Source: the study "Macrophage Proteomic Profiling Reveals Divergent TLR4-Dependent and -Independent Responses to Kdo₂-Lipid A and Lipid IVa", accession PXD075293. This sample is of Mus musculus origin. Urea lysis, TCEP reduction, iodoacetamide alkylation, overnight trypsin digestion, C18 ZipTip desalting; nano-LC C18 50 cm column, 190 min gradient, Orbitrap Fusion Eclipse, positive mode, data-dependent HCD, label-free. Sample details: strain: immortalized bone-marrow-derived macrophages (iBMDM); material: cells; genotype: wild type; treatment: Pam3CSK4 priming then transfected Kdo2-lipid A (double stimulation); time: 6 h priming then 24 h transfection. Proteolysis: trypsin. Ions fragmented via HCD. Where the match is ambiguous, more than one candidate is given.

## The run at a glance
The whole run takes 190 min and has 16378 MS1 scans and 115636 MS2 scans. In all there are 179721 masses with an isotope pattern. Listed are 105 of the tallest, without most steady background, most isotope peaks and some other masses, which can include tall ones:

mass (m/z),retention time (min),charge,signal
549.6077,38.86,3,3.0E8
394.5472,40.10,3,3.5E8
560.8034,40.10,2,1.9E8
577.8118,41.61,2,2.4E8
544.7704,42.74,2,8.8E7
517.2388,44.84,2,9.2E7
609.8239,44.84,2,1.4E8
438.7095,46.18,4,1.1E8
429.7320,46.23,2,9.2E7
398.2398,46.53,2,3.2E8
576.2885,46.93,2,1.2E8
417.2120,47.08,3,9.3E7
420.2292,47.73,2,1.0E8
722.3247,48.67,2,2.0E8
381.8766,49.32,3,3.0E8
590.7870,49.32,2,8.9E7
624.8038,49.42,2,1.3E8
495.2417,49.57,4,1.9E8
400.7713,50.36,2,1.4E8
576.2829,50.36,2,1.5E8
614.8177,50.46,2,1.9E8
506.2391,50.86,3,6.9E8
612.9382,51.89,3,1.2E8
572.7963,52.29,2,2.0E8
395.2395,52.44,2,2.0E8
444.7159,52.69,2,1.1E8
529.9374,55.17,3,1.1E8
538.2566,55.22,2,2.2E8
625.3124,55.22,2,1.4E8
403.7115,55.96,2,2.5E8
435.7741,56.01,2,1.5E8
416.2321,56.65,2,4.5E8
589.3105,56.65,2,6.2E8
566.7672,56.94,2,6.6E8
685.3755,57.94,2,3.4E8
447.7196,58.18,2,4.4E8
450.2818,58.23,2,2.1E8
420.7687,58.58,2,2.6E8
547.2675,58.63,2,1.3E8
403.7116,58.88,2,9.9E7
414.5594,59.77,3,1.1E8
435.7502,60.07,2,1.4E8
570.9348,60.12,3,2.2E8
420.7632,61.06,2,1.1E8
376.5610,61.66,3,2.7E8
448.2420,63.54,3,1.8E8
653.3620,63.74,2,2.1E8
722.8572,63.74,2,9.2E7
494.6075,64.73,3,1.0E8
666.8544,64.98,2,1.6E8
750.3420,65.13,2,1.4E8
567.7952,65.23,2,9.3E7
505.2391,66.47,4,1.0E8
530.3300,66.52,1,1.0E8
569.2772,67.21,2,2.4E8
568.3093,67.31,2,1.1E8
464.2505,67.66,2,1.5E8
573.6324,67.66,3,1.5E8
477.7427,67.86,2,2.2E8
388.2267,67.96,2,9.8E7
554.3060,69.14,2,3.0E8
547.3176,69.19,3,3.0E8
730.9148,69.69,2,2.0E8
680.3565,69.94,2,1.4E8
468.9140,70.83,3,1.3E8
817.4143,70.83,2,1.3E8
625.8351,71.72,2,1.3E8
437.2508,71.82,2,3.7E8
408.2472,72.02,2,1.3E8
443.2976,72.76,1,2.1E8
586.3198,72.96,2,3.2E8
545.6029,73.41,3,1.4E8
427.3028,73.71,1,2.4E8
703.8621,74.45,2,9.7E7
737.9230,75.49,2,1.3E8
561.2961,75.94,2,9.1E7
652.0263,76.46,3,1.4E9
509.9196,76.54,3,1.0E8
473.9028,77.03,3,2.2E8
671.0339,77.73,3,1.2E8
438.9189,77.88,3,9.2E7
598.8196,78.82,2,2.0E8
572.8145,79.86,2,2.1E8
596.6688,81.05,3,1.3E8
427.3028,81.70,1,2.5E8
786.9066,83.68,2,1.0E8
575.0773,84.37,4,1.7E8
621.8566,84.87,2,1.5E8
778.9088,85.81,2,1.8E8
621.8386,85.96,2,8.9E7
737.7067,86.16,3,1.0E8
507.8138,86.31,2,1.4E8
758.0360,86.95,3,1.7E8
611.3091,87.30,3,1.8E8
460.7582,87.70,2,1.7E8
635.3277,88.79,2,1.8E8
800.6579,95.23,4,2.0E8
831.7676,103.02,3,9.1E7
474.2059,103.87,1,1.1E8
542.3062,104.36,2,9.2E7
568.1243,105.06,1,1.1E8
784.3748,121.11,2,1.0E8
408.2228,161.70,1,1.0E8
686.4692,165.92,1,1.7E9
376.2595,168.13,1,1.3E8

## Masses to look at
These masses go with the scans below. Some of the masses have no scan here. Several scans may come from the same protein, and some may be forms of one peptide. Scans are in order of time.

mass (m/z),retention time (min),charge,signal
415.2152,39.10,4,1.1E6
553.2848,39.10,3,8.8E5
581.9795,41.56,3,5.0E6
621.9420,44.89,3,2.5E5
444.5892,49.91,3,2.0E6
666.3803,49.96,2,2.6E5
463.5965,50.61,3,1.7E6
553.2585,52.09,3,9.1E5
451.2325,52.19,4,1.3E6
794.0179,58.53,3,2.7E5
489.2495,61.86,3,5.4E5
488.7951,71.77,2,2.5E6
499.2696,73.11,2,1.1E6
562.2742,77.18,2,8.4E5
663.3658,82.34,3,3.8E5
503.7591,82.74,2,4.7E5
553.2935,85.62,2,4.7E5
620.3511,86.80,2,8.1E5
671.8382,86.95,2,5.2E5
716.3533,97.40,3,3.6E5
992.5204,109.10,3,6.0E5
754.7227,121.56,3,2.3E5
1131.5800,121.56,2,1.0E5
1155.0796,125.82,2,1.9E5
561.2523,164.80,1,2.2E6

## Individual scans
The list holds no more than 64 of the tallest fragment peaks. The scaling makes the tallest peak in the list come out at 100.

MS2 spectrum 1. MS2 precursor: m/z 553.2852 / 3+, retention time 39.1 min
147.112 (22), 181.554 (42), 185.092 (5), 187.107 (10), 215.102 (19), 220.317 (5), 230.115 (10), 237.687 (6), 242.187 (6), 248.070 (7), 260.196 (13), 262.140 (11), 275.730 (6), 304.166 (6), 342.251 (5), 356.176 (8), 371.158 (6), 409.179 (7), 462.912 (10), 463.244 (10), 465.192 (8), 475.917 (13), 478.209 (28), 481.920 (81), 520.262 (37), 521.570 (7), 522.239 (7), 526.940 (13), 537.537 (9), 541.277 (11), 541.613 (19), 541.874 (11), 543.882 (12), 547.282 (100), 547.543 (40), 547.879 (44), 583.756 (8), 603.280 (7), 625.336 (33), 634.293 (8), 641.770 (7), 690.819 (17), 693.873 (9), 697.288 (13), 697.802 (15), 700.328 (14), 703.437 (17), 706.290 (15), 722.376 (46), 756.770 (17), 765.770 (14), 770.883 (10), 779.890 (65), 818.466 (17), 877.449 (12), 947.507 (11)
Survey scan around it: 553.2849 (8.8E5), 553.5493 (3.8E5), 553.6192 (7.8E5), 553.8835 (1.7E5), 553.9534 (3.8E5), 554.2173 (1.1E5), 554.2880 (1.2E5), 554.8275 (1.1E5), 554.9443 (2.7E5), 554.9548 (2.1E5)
Assignment: VDGHSSKEDTQTLLK - 0.99
Protein: Eukaryotic translation elongation factor 1 epsilon-1 (Eef1e1, Q9D1M4)
Marked peaks:
m/z 547.28: precursor-H2O(3+)
m/z 481.92: y13(3+)
m/z 779.89: y14(2+)
m/z 722.38: y13(2+)
m/z 520.26: y14(3+)
m/z 625.34: y11(2+)
m/z 478.21: b9(2+)
m/z 147.11: y1
m/z 215.10: b2
m/z 818.47: y7
m/z 690.82: b13-H2O(2+)
m/z 703.44: y6
m/z 260.20: y2
m/z 947.51: y8
m/z 463.24: y12(3+) isotope
m/z 770.88: y14-H2O(2+)
m/z 230.12: int TQ
m/z 187.11: a2
m/z 462.91: y12(3+)
m/z 693.87: y12(2+)
m/z 356.18: b7(2+)
m/z 583.76: b11-H2O(2+)
m/z 409.18: b4
m/z 242.19: y2-H2O

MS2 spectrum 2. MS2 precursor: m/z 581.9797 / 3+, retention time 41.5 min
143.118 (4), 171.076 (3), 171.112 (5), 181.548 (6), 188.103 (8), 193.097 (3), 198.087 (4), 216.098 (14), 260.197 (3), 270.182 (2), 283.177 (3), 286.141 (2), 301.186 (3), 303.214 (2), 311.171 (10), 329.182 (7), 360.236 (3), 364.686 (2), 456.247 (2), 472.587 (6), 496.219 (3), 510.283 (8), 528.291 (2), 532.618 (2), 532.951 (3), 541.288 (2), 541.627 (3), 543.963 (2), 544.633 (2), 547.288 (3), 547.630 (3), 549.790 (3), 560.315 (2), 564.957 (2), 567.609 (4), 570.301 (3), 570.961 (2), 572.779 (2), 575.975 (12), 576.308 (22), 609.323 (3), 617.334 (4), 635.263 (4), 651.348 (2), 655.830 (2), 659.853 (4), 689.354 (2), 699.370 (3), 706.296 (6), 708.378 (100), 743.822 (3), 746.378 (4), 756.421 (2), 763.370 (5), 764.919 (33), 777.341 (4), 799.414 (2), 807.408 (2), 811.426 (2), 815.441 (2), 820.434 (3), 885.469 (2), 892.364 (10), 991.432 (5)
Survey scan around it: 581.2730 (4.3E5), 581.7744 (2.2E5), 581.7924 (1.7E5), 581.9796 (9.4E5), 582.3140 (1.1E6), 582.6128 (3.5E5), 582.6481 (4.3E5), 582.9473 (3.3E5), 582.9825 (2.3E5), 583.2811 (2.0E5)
Assignment: NTLPTKETIEQEK(cam)R - 0.30; or NTLPTKETIE(cam)QEKR - 0.20; or NTLPTKETIEQE(cam)KR - 0.15; or NTLPTK(cam)ETIEQEKR - 0.05
The site of the modification is ambiguous.
Protein: Thymosin beta-10 (Tmsb10, Q6ZWY8), if the peptide is right
Marked peaks (top candidate):
m/z 708.38: y11(2+)
m/z 764.92: y12(2+)
m/z 576.31: precursor-NH3(3+)
m/z 216.10: b2
m/z 575.98: precursor-H2O(3+)
m/z 311.17: b3-H2O
m/z 510.28: y12(3+)
m/z 188.10: a2
m/z 329.18: b3
m/z 472.59: y11(3+)
m/z 746.38: y5
m/z 198.09: b2-H2O
m/z 659.85: y10(2+)
m/z 617.33: y4
m/z 699.37: y11-H2O(2+)
m/z 301.19: a3
m/z 360.24: y2
m/z 609.32: y9(2+)
m/z 364.69: y5-H2O(2+)
m/z 885.47: b8
m/z 815.44: y13(2+)
m/z 456.25: int PTKE
m/z 543.96: y13(3+)

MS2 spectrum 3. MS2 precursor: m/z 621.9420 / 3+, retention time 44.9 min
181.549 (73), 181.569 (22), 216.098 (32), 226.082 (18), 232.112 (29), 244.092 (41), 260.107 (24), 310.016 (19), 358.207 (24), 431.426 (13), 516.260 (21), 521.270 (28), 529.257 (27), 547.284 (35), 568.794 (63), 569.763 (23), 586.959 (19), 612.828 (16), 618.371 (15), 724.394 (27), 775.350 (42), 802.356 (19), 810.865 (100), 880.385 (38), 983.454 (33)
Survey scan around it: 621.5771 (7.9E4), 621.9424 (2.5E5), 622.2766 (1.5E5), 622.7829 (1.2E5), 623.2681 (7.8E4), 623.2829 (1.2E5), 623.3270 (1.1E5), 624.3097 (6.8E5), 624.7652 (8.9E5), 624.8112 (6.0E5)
Assignment: NEASATHC(cam)IAC(cam)QYPNK - 0.90
Protein: E3 SUMO-protein ligase RanBP2 (Ranbp2, Q9ERU9)
Marked peaks:
m/z 810.87: y14(2+)
m/z 775.35: y13(2+)
m/z 244.09: b2
m/z 880.39: y7
m/z 216.10: a2
m/z 521.27: y4
m/z 358.21: y3
m/z 802.36: y14-NH3(2+)
m/z 226.08: b2-H2O

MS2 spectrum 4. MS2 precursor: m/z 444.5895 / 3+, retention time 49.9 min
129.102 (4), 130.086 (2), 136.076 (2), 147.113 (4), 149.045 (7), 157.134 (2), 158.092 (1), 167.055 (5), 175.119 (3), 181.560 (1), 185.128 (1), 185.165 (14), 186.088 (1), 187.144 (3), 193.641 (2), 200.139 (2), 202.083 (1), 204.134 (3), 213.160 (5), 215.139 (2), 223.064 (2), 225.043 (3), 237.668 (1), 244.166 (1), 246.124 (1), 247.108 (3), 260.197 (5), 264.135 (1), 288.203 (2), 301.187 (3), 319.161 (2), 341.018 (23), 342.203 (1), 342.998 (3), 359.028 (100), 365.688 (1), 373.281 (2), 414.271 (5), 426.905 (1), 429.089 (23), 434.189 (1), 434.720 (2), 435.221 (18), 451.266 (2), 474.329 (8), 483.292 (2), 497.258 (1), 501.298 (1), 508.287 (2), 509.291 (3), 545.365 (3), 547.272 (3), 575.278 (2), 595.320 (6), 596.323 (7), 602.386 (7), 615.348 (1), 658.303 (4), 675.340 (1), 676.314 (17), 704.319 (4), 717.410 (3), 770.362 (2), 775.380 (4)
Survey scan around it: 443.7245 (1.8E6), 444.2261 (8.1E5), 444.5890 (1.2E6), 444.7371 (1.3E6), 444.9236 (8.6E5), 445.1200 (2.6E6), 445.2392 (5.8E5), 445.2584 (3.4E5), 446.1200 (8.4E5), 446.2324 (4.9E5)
Assignment: KATISNDGATILK - 0.99
Protein: T-complex protein 1 subunit eta (Cct7, P80313)
Marked peaks:
m/z 474.33: y4
m/z 602.39: y6
m/z 414.27: b4
m/z 260.20: y2
m/z 147.11: y1
m/z 129.10: y1-H2O
m/z 717.41: y7
m/z 545.37: y5
m/z 301.19: b3
m/z 187.14: y3(2+)
m/z 373.28: y3
m/z 483.29: b5-H2O
m/z 200.14: b2
m/z 130.09: y1-NH3
m/z 770.36: b8-NH3
m/z 501.30: b5
m/z 237.67: y4(2+)
m/z 365.69: b7(2+)
m/z 615.35: b6

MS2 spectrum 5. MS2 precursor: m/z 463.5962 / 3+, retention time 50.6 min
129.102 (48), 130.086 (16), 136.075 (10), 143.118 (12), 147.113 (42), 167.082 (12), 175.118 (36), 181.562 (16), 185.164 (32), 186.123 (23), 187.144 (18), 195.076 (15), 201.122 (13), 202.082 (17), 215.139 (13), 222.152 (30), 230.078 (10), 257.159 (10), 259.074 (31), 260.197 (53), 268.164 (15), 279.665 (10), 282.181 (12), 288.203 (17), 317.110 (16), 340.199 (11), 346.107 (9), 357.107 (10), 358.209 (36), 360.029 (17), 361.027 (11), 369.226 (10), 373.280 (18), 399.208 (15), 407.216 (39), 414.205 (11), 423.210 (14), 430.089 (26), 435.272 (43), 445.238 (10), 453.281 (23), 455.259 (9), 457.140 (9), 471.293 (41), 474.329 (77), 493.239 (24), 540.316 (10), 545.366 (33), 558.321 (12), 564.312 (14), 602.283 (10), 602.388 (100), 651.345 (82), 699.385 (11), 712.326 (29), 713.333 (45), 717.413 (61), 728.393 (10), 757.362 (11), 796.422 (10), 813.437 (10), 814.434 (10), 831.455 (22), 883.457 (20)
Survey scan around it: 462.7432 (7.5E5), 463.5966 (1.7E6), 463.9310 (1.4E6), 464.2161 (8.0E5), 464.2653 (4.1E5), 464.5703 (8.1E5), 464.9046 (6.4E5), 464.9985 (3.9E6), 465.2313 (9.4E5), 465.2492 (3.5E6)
Against scan 4, this peptide measures about 57.02 Da heavier. Recurring here: scan 4's y1, y2, y3, y3(2+), y4, y5, y6 and y7. Moved by the same mass: that scan's b2 to 257.16 (b3 here), b3 to 358.21 (b4 here), b4 to 471.29 (b5 here), b5 to 558.32 (b6 here).
Assignment: GKATISNDGATILK - 0.99
Protein: T-complex protein 1 subunit eta (Cct7, P80313)
Marked peaks:
m/z 602.39: y6
m/z 474.33: y4
m/z 717.41: y7
m/z 260.20: y2
m/z 129.10: y1-H2O
m/z 147.11: y1
m/z 471.29: b5
m/z 358.21: b4
m/z 545.37: y5
m/z 186.12: b2
m/z 453.28: b5-H2O
m/z 831.46: y8
m/z 187.14: y3(2+)
m/z 373.28: y3
m/z 202.08: int SN
m/z 317.11: int SND
m/z 130.09: y1-NH3
m/z 215.14: int TI
m/z 201.12: int IS
m/z 558.32: b6
m/z 340.20: b4-H2O
m/z 279.67: b6(2+)
m/z 540.32: b6-H2O
m/z 257.16: b3
m/z 814.43: y8-NH3
m/z 813.44: y8-H2O
m/z 230.08: int ND

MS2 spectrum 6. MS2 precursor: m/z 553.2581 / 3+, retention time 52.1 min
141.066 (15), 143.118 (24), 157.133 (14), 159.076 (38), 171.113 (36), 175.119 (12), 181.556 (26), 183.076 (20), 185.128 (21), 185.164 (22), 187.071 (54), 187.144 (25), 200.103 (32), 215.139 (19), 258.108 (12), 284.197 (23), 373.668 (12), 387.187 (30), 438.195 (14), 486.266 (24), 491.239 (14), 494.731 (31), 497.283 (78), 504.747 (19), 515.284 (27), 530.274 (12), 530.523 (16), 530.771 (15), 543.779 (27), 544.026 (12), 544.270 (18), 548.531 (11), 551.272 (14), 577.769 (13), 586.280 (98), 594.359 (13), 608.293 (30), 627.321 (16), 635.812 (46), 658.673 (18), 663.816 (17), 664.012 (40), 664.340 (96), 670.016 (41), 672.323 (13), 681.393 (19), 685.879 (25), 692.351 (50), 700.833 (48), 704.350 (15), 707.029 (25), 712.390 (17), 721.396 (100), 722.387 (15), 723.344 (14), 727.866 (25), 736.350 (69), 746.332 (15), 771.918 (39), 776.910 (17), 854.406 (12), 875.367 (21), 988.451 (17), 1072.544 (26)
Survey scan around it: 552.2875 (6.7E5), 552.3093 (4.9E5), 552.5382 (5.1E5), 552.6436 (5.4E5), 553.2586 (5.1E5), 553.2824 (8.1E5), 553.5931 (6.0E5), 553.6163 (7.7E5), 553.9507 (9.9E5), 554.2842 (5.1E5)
Assignment: GEAGQNLLETM(ox)AHDR - 0.99
Protein: E3 SUMO-protein ligase RanBP2 (Ranbp2, Q9ERU9)
Marked peaks:
m/z 736.35: y13(2+)
m/z 187.07: b2
m/z 700.83: y12(2+)
m/z 159.08: a2
m/z 494.73: y8(2+)
m/z 608.29: y10(2+)
m/z 875.37: y7
m/z 663.82: y11-NH3(2+)
m/z 988.45: y8
m/z 704.35: y13-CH4SO(2+)
m/z 746.33: y6
m/z 551.27: y9(2+)
m/z 491.24: y13(3+)
m/z 672.32: y11(2+)
m/z 258.11: b3
m/z 175.12: y1
m/z 373.67: y6(2+)

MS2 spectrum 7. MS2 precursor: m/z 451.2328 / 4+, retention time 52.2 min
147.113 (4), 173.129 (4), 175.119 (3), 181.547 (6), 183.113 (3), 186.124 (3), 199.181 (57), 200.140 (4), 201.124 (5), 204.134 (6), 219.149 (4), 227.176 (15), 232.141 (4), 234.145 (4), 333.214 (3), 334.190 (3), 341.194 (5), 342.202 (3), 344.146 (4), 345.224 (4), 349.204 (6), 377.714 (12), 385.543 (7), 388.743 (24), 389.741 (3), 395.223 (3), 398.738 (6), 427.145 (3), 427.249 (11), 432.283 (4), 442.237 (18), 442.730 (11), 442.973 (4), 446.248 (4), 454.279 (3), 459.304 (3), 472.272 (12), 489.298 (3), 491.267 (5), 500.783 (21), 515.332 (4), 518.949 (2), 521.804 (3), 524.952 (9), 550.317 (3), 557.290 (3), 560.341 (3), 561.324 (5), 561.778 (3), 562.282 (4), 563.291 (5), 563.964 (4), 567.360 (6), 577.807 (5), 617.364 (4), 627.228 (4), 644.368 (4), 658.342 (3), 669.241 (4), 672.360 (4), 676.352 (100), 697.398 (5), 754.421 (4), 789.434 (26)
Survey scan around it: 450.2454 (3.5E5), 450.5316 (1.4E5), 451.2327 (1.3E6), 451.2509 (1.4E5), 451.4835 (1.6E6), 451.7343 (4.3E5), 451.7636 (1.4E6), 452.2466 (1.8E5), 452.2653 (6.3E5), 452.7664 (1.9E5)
Assignment: no reliable match

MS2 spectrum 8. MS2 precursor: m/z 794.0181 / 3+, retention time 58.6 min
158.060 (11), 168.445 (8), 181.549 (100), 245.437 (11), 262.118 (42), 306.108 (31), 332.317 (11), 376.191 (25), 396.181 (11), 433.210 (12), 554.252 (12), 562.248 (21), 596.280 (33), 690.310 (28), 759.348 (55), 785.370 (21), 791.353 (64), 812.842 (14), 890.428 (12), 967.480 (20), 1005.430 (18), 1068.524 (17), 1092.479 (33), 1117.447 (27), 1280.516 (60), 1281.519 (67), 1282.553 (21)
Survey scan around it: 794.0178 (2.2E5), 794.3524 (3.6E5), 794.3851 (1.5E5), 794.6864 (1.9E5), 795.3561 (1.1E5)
Assignment: LNQSGASVGTDEESDVTQEEER - 0.90
Protein: E3 SUMO-protein ligase RanBP2 (Ranbp2, Q9ERU9)
Marked peaks:
m/z 791.35: y6
m/z 1092.48: y9
m/z 690.31: y5
m/z 562.25: y4
m/z 1005.43: y8
m/z 890.43: y7
m/z 554.25: b6-NH3
m/z 433.21: y3
m/z 396.18: y6(2+)

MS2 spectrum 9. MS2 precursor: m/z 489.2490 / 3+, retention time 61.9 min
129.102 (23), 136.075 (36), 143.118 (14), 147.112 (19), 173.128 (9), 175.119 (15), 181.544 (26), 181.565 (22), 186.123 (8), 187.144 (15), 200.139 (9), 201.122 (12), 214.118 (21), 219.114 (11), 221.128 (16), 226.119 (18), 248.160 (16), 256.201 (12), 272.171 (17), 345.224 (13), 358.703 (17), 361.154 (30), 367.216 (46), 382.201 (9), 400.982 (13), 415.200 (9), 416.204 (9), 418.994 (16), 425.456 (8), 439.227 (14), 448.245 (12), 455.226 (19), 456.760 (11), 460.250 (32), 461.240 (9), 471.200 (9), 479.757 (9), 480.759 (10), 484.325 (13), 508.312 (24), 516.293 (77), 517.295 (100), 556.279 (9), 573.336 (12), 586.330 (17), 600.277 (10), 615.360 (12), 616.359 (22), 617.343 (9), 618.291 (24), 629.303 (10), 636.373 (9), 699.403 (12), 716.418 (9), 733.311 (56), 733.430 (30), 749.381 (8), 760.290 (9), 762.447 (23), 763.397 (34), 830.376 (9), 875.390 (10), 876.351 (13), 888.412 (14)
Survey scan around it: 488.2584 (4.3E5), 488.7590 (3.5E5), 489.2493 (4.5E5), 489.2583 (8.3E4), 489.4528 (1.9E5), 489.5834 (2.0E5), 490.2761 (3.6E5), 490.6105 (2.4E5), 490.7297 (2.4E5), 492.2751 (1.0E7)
Assignment: KGPN(deam)GYDPQFITK - 0.95
Protein: Putative helicase MOV-10 (Mov10, P23249)
Marked peaks:
m/z 733.31: b7
m/z 367.22: y6(2+)
m/z 136.08: immonium Y
m/z 733.43: y6
m/z 618.29: b6
m/z 508.31: y4
m/z 129.10: y1-H2O
m/z 455.23: b5
m/z 147.11: y1
m/z 358.70: y6-NH3(2+)
m/z 248.16: y2
m/z 219.11: b5-H2O(2+)
m/z 600.28: b6-H2O
m/z 471.20: b9-NH3(2+)
m/z 636.37: y5
m/z 830.38: b8
m/z 186.12: b2

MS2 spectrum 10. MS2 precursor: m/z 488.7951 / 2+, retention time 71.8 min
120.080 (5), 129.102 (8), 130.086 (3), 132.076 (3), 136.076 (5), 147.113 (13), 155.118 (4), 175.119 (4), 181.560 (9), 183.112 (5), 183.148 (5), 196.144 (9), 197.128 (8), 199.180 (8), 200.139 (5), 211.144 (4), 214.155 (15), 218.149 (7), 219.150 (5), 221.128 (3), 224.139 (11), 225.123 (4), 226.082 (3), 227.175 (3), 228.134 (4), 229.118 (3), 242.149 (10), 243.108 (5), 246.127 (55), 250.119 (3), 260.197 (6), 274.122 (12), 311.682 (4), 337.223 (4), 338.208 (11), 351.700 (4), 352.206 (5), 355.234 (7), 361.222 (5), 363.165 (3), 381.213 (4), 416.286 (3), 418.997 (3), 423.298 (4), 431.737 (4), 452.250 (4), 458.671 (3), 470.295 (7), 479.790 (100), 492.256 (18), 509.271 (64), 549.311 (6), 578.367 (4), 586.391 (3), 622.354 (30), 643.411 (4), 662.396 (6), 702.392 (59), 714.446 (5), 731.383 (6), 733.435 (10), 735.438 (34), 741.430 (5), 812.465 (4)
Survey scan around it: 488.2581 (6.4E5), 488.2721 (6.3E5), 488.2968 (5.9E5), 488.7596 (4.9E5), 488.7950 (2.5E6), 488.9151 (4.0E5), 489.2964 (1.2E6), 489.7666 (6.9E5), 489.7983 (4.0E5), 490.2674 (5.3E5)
Assignment: QLLIGAYAK - 0.99
Protein: T-complex protein 1 subunit eta (Cct7, P80313)
Marked peaks:
m/z 479.79: precursor-H2O(2+)
m/z 509.27: y5
m/z 735.44: y7
m/z 622.35: y6
m/z 214.16: a2
m/z 147.11: y1
m/z 224.14: b2-H2O
m/z 338.21: b3-NH3
m/z 242.15: b2
m/z 199.18: int LL-CO
m/z 129.10: y1-H2O
m/z 218.15: y2
m/z 355.23: b3
m/z 200.14: y2-H2O
m/z 136.08: immonium Y
m/z 741.43: b7-H2O
m/z 225.12: b2-NH3
m/z 452.25: y4
m/z 381.21: y3
m/z 337.22: b3-H2O
m/z 311.68: y6(2+)
m/z 812.47: b8-H2O
m/z 578.37: b6-H2O
m/z 130.09: y1-NH3
m/z 227.18: int LL
m/z 363.17: int GAYA

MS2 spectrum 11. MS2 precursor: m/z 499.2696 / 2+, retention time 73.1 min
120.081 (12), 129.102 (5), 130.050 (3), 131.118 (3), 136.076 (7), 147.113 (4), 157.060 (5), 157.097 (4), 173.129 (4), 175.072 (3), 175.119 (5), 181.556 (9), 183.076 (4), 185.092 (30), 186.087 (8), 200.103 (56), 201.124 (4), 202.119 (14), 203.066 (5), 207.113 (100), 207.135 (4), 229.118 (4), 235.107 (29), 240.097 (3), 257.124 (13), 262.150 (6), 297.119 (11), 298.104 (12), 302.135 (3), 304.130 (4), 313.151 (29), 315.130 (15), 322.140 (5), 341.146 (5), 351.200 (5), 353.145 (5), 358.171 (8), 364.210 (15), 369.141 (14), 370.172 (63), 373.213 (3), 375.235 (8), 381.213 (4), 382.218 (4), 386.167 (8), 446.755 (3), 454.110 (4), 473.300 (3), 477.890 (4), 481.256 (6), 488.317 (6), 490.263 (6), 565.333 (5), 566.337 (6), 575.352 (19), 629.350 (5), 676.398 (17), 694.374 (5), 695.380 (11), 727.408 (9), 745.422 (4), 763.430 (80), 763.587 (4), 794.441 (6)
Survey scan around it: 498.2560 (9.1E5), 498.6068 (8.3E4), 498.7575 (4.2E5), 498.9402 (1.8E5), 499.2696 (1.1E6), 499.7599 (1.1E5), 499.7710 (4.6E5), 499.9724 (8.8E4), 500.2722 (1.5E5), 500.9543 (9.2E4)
Assignment: SFSTSLLSR - 0.99
Protein: Putative helicase MOV-10 (Mov10, P23249)
Marked peaks:
m/z 207.11: a2
m/z 763.43: y7
m/z 235.11: b2
m/z 575.35: y5
m/z 676.40: y6
m/z 120.08: immonium F
m/z 375.24: y3
m/z 488.32: y4
m/z 262.15: y2
m/z 490.26: precursor-H2O(2+)
m/z 322.14: b3
m/z 175.12: y1
m/z 382.22: y7(2+)
m/z 304.13: b3-H2O
m/z 745.42: y7-H2O
m/z 173.13: int SL-CO
m/z 201.12: int SL
m/z 373.21: y7-H2O(2+)

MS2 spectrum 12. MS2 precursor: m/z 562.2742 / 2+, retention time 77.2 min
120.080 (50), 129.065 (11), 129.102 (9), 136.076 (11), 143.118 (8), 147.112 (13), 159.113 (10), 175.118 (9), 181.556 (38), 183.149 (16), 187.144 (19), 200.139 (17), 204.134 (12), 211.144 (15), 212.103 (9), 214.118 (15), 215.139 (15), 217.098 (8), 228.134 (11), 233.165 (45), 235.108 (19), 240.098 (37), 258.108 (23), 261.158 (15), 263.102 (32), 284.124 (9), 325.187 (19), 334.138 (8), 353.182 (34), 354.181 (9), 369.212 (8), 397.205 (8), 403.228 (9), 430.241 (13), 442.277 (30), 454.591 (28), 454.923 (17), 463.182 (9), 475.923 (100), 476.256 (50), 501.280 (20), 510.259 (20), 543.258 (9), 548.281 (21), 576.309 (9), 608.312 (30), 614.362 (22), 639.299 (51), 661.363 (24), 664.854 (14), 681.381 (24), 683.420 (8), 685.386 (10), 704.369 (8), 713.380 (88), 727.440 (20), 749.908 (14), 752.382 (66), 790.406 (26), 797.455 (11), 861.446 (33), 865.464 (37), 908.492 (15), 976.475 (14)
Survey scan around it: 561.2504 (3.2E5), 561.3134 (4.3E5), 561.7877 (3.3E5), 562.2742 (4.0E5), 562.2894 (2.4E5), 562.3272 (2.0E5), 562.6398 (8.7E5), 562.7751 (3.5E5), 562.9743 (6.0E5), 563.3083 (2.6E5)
Assignment: FDAEISQWK - 0.99
Protein: E3 SUMO-protein ligase RanBP2 (Ranbp2, Q9ERU9)
Marked peaks:
m/z 120.08: immonium F
m/z 861.45: y7
m/z 263.10: b2
m/z 790.41: y6
m/z 661.36: y5
m/z 548.28: y4
m/z 235.11: a2
m/z 976.48: y8
m/z 147.11: y1
m/z 129.10: y1-H2O
m/z 463.18: b4
m/z 334.14: b3

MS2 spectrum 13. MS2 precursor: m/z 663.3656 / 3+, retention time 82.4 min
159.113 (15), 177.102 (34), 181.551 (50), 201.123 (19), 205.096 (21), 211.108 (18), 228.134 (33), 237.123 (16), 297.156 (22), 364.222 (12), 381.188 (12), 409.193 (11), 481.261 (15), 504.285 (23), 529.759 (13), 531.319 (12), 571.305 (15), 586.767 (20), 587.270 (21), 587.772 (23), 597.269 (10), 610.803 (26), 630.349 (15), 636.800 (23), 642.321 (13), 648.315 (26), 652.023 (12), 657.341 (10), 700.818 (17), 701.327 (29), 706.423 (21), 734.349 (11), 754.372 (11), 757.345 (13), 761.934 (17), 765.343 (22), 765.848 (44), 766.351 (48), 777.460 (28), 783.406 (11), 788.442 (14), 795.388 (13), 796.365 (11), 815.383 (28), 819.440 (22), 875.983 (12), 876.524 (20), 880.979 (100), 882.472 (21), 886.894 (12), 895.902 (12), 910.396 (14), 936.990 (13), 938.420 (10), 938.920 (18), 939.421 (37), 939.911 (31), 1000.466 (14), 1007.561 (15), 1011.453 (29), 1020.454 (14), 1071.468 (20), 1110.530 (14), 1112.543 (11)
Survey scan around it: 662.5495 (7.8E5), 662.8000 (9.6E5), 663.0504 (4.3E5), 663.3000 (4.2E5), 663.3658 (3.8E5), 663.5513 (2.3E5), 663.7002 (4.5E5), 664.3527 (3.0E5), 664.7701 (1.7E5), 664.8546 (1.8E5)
Assignment: VQGGALEESQLVAGVAFK(cam)K - 0.35
Protein: T-complex protein 1 subunit eta (Cct7, P80313), if the peptide is right
Marked peaks:
m/z 880.98: y17(2+)
m/z 228.13: b2
m/z 777.46: y7
m/z 706.42: y6
m/z 876.52: y8
m/z 211.11: b2-NH3
m/z 788.44: y14(2+)
m/z 1112.54: b11

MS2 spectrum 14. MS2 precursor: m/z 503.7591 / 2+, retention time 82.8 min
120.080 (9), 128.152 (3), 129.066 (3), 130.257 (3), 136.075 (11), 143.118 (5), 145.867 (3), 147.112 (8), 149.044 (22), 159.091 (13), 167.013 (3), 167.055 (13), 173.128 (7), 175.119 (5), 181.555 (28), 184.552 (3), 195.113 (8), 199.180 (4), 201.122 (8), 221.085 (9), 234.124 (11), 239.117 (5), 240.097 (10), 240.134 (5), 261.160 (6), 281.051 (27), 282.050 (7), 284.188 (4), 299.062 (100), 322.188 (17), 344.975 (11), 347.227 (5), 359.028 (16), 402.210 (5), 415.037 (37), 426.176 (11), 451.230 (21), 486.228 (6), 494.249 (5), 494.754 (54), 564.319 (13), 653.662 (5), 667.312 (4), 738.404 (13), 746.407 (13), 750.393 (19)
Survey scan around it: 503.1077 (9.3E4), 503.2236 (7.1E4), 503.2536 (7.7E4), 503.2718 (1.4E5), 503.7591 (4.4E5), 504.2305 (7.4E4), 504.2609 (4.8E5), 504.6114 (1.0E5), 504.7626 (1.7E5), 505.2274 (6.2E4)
Assignment: QQWLEFR - 0.99
Protein: Eukaryotic translation elongation factor 1 epsilon-1 (Eef1e1, Q9D1M4)
Marked peaks:
m/z 494.75: precursor-H2O(2+)
m/z 451.23: y3
m/z 750.39: y5
m/z 322.19: y2
m/z 159.09: immonium W
m/z 564.32: y4
m/z 426.18: b3-NH3
m/z 240.10: b2-NH3
m/z 120.08: immonium F
m/z 239.12: b2-H2O
m/z 175.12: y1

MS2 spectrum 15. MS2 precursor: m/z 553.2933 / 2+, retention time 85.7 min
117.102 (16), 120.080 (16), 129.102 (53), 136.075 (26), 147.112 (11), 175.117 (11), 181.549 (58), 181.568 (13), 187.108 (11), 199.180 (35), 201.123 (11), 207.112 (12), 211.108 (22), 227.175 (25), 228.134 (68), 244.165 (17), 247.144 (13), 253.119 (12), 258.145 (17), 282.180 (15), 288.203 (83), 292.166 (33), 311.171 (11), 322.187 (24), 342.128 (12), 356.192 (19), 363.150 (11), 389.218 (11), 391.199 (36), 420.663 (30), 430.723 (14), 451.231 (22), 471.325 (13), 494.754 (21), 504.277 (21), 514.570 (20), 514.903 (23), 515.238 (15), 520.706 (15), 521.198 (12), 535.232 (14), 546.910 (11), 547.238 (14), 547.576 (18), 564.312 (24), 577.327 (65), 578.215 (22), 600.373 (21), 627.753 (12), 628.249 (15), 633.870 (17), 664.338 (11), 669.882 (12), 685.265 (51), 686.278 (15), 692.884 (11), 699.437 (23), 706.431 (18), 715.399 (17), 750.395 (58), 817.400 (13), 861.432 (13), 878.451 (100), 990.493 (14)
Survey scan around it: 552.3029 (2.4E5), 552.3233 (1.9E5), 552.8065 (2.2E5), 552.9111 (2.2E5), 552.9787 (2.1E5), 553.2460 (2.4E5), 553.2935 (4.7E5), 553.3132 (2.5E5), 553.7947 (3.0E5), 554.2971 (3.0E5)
Relative to scan 14, this peptide measures about 99.07 Da heavier. Recurring here: scan 14's y1, y2, y3, y4 and y5.
Assignment: VQQWLEFR - 0.99
Protein: Eukaryotic translation elongation factor 1 epsilon-1 (Eef1e1, Q9D1M4)
Marked peaks:
m/z 878.45: y6
m/z 228.13: b2
m/z 750.40: y5
m/z 564.31: y4
m/z 322.19: y2
m/z 451.23: y3
m/z 211.11: b2-NH3
m/z 494.75: y7-H2O(2+)
m/z 356.19: b3
m/z 120.08: immonium F
m/z 430.72: y6-H2O(2+)
m/z 861.43: y6-NH3
m/z 175.12: y1

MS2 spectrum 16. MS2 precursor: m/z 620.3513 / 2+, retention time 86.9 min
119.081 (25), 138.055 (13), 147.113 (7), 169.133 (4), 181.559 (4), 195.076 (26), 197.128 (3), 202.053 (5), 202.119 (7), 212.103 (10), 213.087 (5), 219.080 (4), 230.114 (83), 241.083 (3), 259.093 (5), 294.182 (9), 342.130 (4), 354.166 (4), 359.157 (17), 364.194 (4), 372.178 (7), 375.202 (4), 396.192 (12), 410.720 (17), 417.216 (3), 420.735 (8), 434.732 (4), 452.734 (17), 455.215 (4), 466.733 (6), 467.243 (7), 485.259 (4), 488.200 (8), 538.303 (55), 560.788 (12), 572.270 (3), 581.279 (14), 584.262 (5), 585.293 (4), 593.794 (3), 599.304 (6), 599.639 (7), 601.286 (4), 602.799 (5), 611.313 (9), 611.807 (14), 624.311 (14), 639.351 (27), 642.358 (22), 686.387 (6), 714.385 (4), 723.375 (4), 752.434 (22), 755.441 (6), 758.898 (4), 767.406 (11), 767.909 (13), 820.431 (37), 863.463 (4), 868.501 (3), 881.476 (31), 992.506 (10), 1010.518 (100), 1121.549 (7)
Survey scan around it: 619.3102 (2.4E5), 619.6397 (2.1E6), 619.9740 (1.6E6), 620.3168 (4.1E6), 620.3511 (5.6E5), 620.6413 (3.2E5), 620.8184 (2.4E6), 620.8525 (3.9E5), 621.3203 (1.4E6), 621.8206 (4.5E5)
Assignment: EELLLPSVSPR - 0.90
Protein: Arf-GAP with Rho-GAP domain, ANK repeat and PH domain-containing protein 1 (Arap1, Q4LDD4)
Marked peaks:
m/z 642.36: y6
m/z 372.18: b3
m/z 755.44: y7
m/z 259.09: b2
m/z 354.17: b3-H2O
m/z 485.26: b4
m/z 241.08: b2-H2O

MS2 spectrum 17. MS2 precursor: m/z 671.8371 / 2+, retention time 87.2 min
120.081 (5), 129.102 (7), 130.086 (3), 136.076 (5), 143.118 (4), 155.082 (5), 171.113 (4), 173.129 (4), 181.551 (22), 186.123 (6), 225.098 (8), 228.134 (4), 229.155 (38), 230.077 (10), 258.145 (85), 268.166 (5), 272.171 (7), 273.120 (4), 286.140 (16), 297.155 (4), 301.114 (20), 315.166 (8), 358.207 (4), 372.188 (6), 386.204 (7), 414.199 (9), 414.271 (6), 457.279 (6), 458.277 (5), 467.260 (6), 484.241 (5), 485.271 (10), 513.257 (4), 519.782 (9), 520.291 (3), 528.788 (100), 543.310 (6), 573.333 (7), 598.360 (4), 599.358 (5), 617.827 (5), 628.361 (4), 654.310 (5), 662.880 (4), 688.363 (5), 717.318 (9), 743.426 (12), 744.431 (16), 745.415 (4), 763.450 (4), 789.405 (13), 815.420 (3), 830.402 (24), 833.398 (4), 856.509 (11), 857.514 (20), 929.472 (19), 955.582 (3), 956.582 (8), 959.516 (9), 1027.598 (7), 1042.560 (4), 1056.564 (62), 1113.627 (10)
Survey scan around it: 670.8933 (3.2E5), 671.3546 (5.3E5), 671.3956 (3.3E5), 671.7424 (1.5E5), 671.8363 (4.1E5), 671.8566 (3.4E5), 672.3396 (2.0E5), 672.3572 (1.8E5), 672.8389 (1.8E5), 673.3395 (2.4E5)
Assignment: DNALVITYYDR - 0.90
Protein: Zinc finger protein ZPR1 (Zpr1, Q62384)
Marked peaks:
m/z 830.40: y6
m/z 301.11: b3
m/z 929.47: y7
m/z 230.08: b2
m/z 717.32: y5
m/z 414.20: b4
m/z 136.08: immonium Y
m/z 273.12: a3
m/z 1042.56: y8
Looks chimeric with: LGGSAVISLEGKPL (2+, m/z 670.89): b2 171.11, b3 228.13, y2 229.16, b4 315.17, b5 386.20, y4 414.27, b6 485.27, y5 543.31, y7 743.43, y8 856.51, y9 955.58

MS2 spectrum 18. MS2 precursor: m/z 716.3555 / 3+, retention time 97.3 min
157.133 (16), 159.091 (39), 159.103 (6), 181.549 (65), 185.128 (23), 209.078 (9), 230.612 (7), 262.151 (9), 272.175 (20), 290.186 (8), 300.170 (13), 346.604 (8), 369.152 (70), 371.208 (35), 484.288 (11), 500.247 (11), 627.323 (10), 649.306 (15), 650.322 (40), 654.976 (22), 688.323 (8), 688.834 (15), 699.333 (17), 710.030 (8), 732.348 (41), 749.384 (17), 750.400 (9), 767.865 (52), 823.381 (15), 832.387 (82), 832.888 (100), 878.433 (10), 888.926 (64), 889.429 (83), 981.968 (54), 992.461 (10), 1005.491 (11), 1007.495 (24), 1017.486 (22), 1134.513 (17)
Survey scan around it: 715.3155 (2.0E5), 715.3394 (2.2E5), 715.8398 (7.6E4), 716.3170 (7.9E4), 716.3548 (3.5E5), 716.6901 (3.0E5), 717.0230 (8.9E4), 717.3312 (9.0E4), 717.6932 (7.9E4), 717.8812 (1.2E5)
Assignment: LAWLEASEIEDEEEKISR - 0.99
Protein: Arf-GAP with Rho-GAP domain, ANK repeat and PH domain-containing protein 1 (Arap1, Q4LDD4)
Marked peaks:
m/z 832.89: y14(2+) isotope
m/z 889.43: y15(2+) isotope
m/z 832.39: y14(2+)
m/z 888.93: y15(2+)
m/z 981.97: y16(2+)
m/z 767.87: y13(2+)
m/z 732.35: y12(2+)
m/z 159.09: immonium W
m/z 371.21: b3
m/z 185.13: b2
m/z 1017.49: y17(2+)
m/z 272.18: int WL-CO
m/z 157.13: a2
m/z 823.38: y14-H2O(2+)
m/z 688.83: y11(2+)
m/z 300.17: int WL
m/z 484.29: b4
m/z 500.25: int AWLE
m/z 1005.49: y8
m/z 262.15: y2

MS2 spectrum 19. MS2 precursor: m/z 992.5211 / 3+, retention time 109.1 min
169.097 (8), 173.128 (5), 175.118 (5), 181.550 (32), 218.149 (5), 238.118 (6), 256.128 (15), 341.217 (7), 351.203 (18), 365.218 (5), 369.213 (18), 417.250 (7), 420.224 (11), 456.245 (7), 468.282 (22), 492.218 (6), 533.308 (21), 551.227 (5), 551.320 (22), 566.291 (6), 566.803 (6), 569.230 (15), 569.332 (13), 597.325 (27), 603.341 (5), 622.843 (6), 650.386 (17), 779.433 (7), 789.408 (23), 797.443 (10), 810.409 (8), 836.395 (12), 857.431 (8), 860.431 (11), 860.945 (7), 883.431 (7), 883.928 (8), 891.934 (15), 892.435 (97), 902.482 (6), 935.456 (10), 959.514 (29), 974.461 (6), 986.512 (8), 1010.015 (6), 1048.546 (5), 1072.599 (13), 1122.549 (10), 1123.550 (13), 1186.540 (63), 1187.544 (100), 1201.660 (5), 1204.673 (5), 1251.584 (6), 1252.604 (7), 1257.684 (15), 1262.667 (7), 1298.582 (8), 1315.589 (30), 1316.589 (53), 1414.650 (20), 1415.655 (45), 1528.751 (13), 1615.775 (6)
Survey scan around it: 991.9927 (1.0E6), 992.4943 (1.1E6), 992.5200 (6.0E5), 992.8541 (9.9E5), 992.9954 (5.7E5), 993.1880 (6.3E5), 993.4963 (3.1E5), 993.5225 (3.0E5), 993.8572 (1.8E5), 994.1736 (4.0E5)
Assignment: SHNTEPGLVLTLGQGDVGQLGLGESVLER - 0.99
Protein: Regulator of chromosome condensation (Rcc1, Q8VE37)
Marked peaks:
m/z 959.51: y9
m/z 789.41: y7
m/z 1257.68: y12
m/z 569.23: b5
m/z 1072.60: y10
m/z 836.40: b8
m/z 935.46: b9
m/z 986.51: precursor-H2O(3+)
m/z 810.41: b16(2+)
m/z 857.43: y17(2+)
m/z 1262.67: b12
m/z 417.25: y3
m/z 566.29: b11-H2O(2+)
m/z 622.84: b12-H2O(2+)
m/z 902.48: y8
m/z 1048.55: b10
m/z 551.23: b5-H2O
m/z 603.34: y5
m/z 175.12: y1
Looks chimeric with: SLPASLVEPDFVM(ox)TDFAK (2+, m/z 991.99): y2 218.15, y3 365.22, b4 369.21, b5 456.25, b6 569.33, b8 797.44, y8 974.46, y10 1186.54, y11 1315.59, y12 1414.65

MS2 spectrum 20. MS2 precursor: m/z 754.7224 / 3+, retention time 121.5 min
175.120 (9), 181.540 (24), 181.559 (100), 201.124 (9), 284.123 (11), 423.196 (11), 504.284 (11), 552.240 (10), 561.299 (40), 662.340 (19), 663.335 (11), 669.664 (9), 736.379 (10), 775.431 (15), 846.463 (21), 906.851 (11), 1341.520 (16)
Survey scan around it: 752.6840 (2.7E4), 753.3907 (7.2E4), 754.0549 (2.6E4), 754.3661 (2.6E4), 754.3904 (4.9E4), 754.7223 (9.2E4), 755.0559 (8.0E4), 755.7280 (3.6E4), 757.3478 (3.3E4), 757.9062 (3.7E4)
Assignment: AGLSLQQAQEGWFALTGSELR - 0.90
Protein: Arf-GAP with Rho-GAP domain, ANK repeat and PH domain-containing protein 1 (Arap1, Q4LDD4)
Marked peaks:
m/z 561.30: y5
m/z 846.46: y8
m/z 662.34: y6
m/z 775.43: y7
m/z 504.28: y4
m/z 175.12: y1

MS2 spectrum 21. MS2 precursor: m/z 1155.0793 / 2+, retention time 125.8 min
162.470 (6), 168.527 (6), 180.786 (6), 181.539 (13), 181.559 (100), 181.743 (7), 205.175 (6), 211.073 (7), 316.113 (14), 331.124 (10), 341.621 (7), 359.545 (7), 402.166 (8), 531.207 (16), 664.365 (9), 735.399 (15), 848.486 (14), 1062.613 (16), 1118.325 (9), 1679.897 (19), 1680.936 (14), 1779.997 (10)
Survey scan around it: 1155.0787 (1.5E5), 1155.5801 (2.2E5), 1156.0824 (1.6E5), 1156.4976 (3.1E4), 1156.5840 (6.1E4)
Assignment: SQDAEVGDGTTSVTLLAAE(cam)FLK - 0.35
Protein: T-complex protein 1 subunit eta (Cct7, P80313), if the peptide is right
Marked peaks:
m/z 1679.90: y16
m/z 531.21: b5
m/z 1062.61: y9
m/z 735.40: y6
m/z 316.11: int DAE
m/z 848.49: y7
m/z 331.12: b3
m/z 664.37: y5
m/z 402.17: b4

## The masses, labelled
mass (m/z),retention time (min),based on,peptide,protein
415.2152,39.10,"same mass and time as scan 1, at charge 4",VDGHSSKEDTQTLLK,Eef1e1
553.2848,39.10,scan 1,VDGHSSKEDTQTLLK,Eef1e1
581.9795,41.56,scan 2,NTLPTKETIEQEK(cam)R (only a guess),"Tmsb10, if the peptide is right"
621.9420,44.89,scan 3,NEASATHC(cam)IAC(cam)QYPNK,Ranbp2
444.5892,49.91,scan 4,KATISNDGATILK,Cct7
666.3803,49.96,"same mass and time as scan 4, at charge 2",KATISNDGATILK,Cct7
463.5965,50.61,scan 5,GKATISNDGATILK,Cct7
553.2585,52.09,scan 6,GEAGQNLLETM(ox)AHDR,Ranbp2
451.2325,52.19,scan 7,unknown,-
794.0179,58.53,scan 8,LNQSGASVGTDEESDVTQEEER,Ranbp2
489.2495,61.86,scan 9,KGPN(deam)GYDPQFITK,Mov10
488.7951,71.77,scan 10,QLLIGAYAK,Cct7
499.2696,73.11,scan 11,SFSTSLLSR,Mov10
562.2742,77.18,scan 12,FDAEISQWK,Ranbp2
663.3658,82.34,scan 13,VQGGALEESQLVAGVAFK(cam)K (only a guess),"Cct7, if the peptide is right"
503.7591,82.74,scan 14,QQWLEFR,Eef1e1
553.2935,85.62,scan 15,VQQWLEFR,Eef1e1
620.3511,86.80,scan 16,EELLLPSVSPR,Arap1
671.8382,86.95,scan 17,DNALVITYYDR,Zpr1
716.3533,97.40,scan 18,LAWLEASEIEDEEEKISR,Arap1
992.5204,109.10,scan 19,SHNTEPGLVLTLGQGDVGQLGLGESVLER,Rcc1
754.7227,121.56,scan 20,AGLSLQQAQEGWFALTGSELR,Arap1
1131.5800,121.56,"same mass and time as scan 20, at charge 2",AGLSLQQAQEGWFALTGSELR,Arap1
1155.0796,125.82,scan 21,SQDAEVGDGTTSVTLLAAE(cam)FLK (only a guess),"Cct7, if the peptide is right"
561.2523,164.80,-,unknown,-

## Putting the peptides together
- Scans 1, 14 and 15: 3 peptides of Eukaryotic translation elongation factor 1 epsilon-1 (Eef1e1, Q9D1M4). These scans cover residues 71-78 and 82-96 of its 174 residues.
- Scans 3, 6, 8 and 12: 4 peptides of E3 SUMO-protein ligase RanBP2 (Ranbp2, Q9ERU9). These scans cover residues 336-350, 1571-1586, 1882-1890 and 2121-2142 of its 3053 residues.
- Scans 4, 5 and 10: 3 peptides of T-complex protein 1 subunit eta (Cct7, P80313). These scans cover residues 54-67 and 432-440 of its 544 residues. Scans 13 and 21 may belong here too.
- Scans 9 and 11: 2 peptides of Putative helicase MOV-10 (Mov10, P23249). These scans cover residues 429-437 and 716-728 of its 1004 residues.
- Scans 16, 18 and 20: 3 peptides of Arf-GAP with Rho-GAP domain, ANK repeat and PH domain-containing protein 1 (Arap1, Q4LDD4). These scans cover residues 175-185, 874-894 and 1051-1068 of its 1452 residues.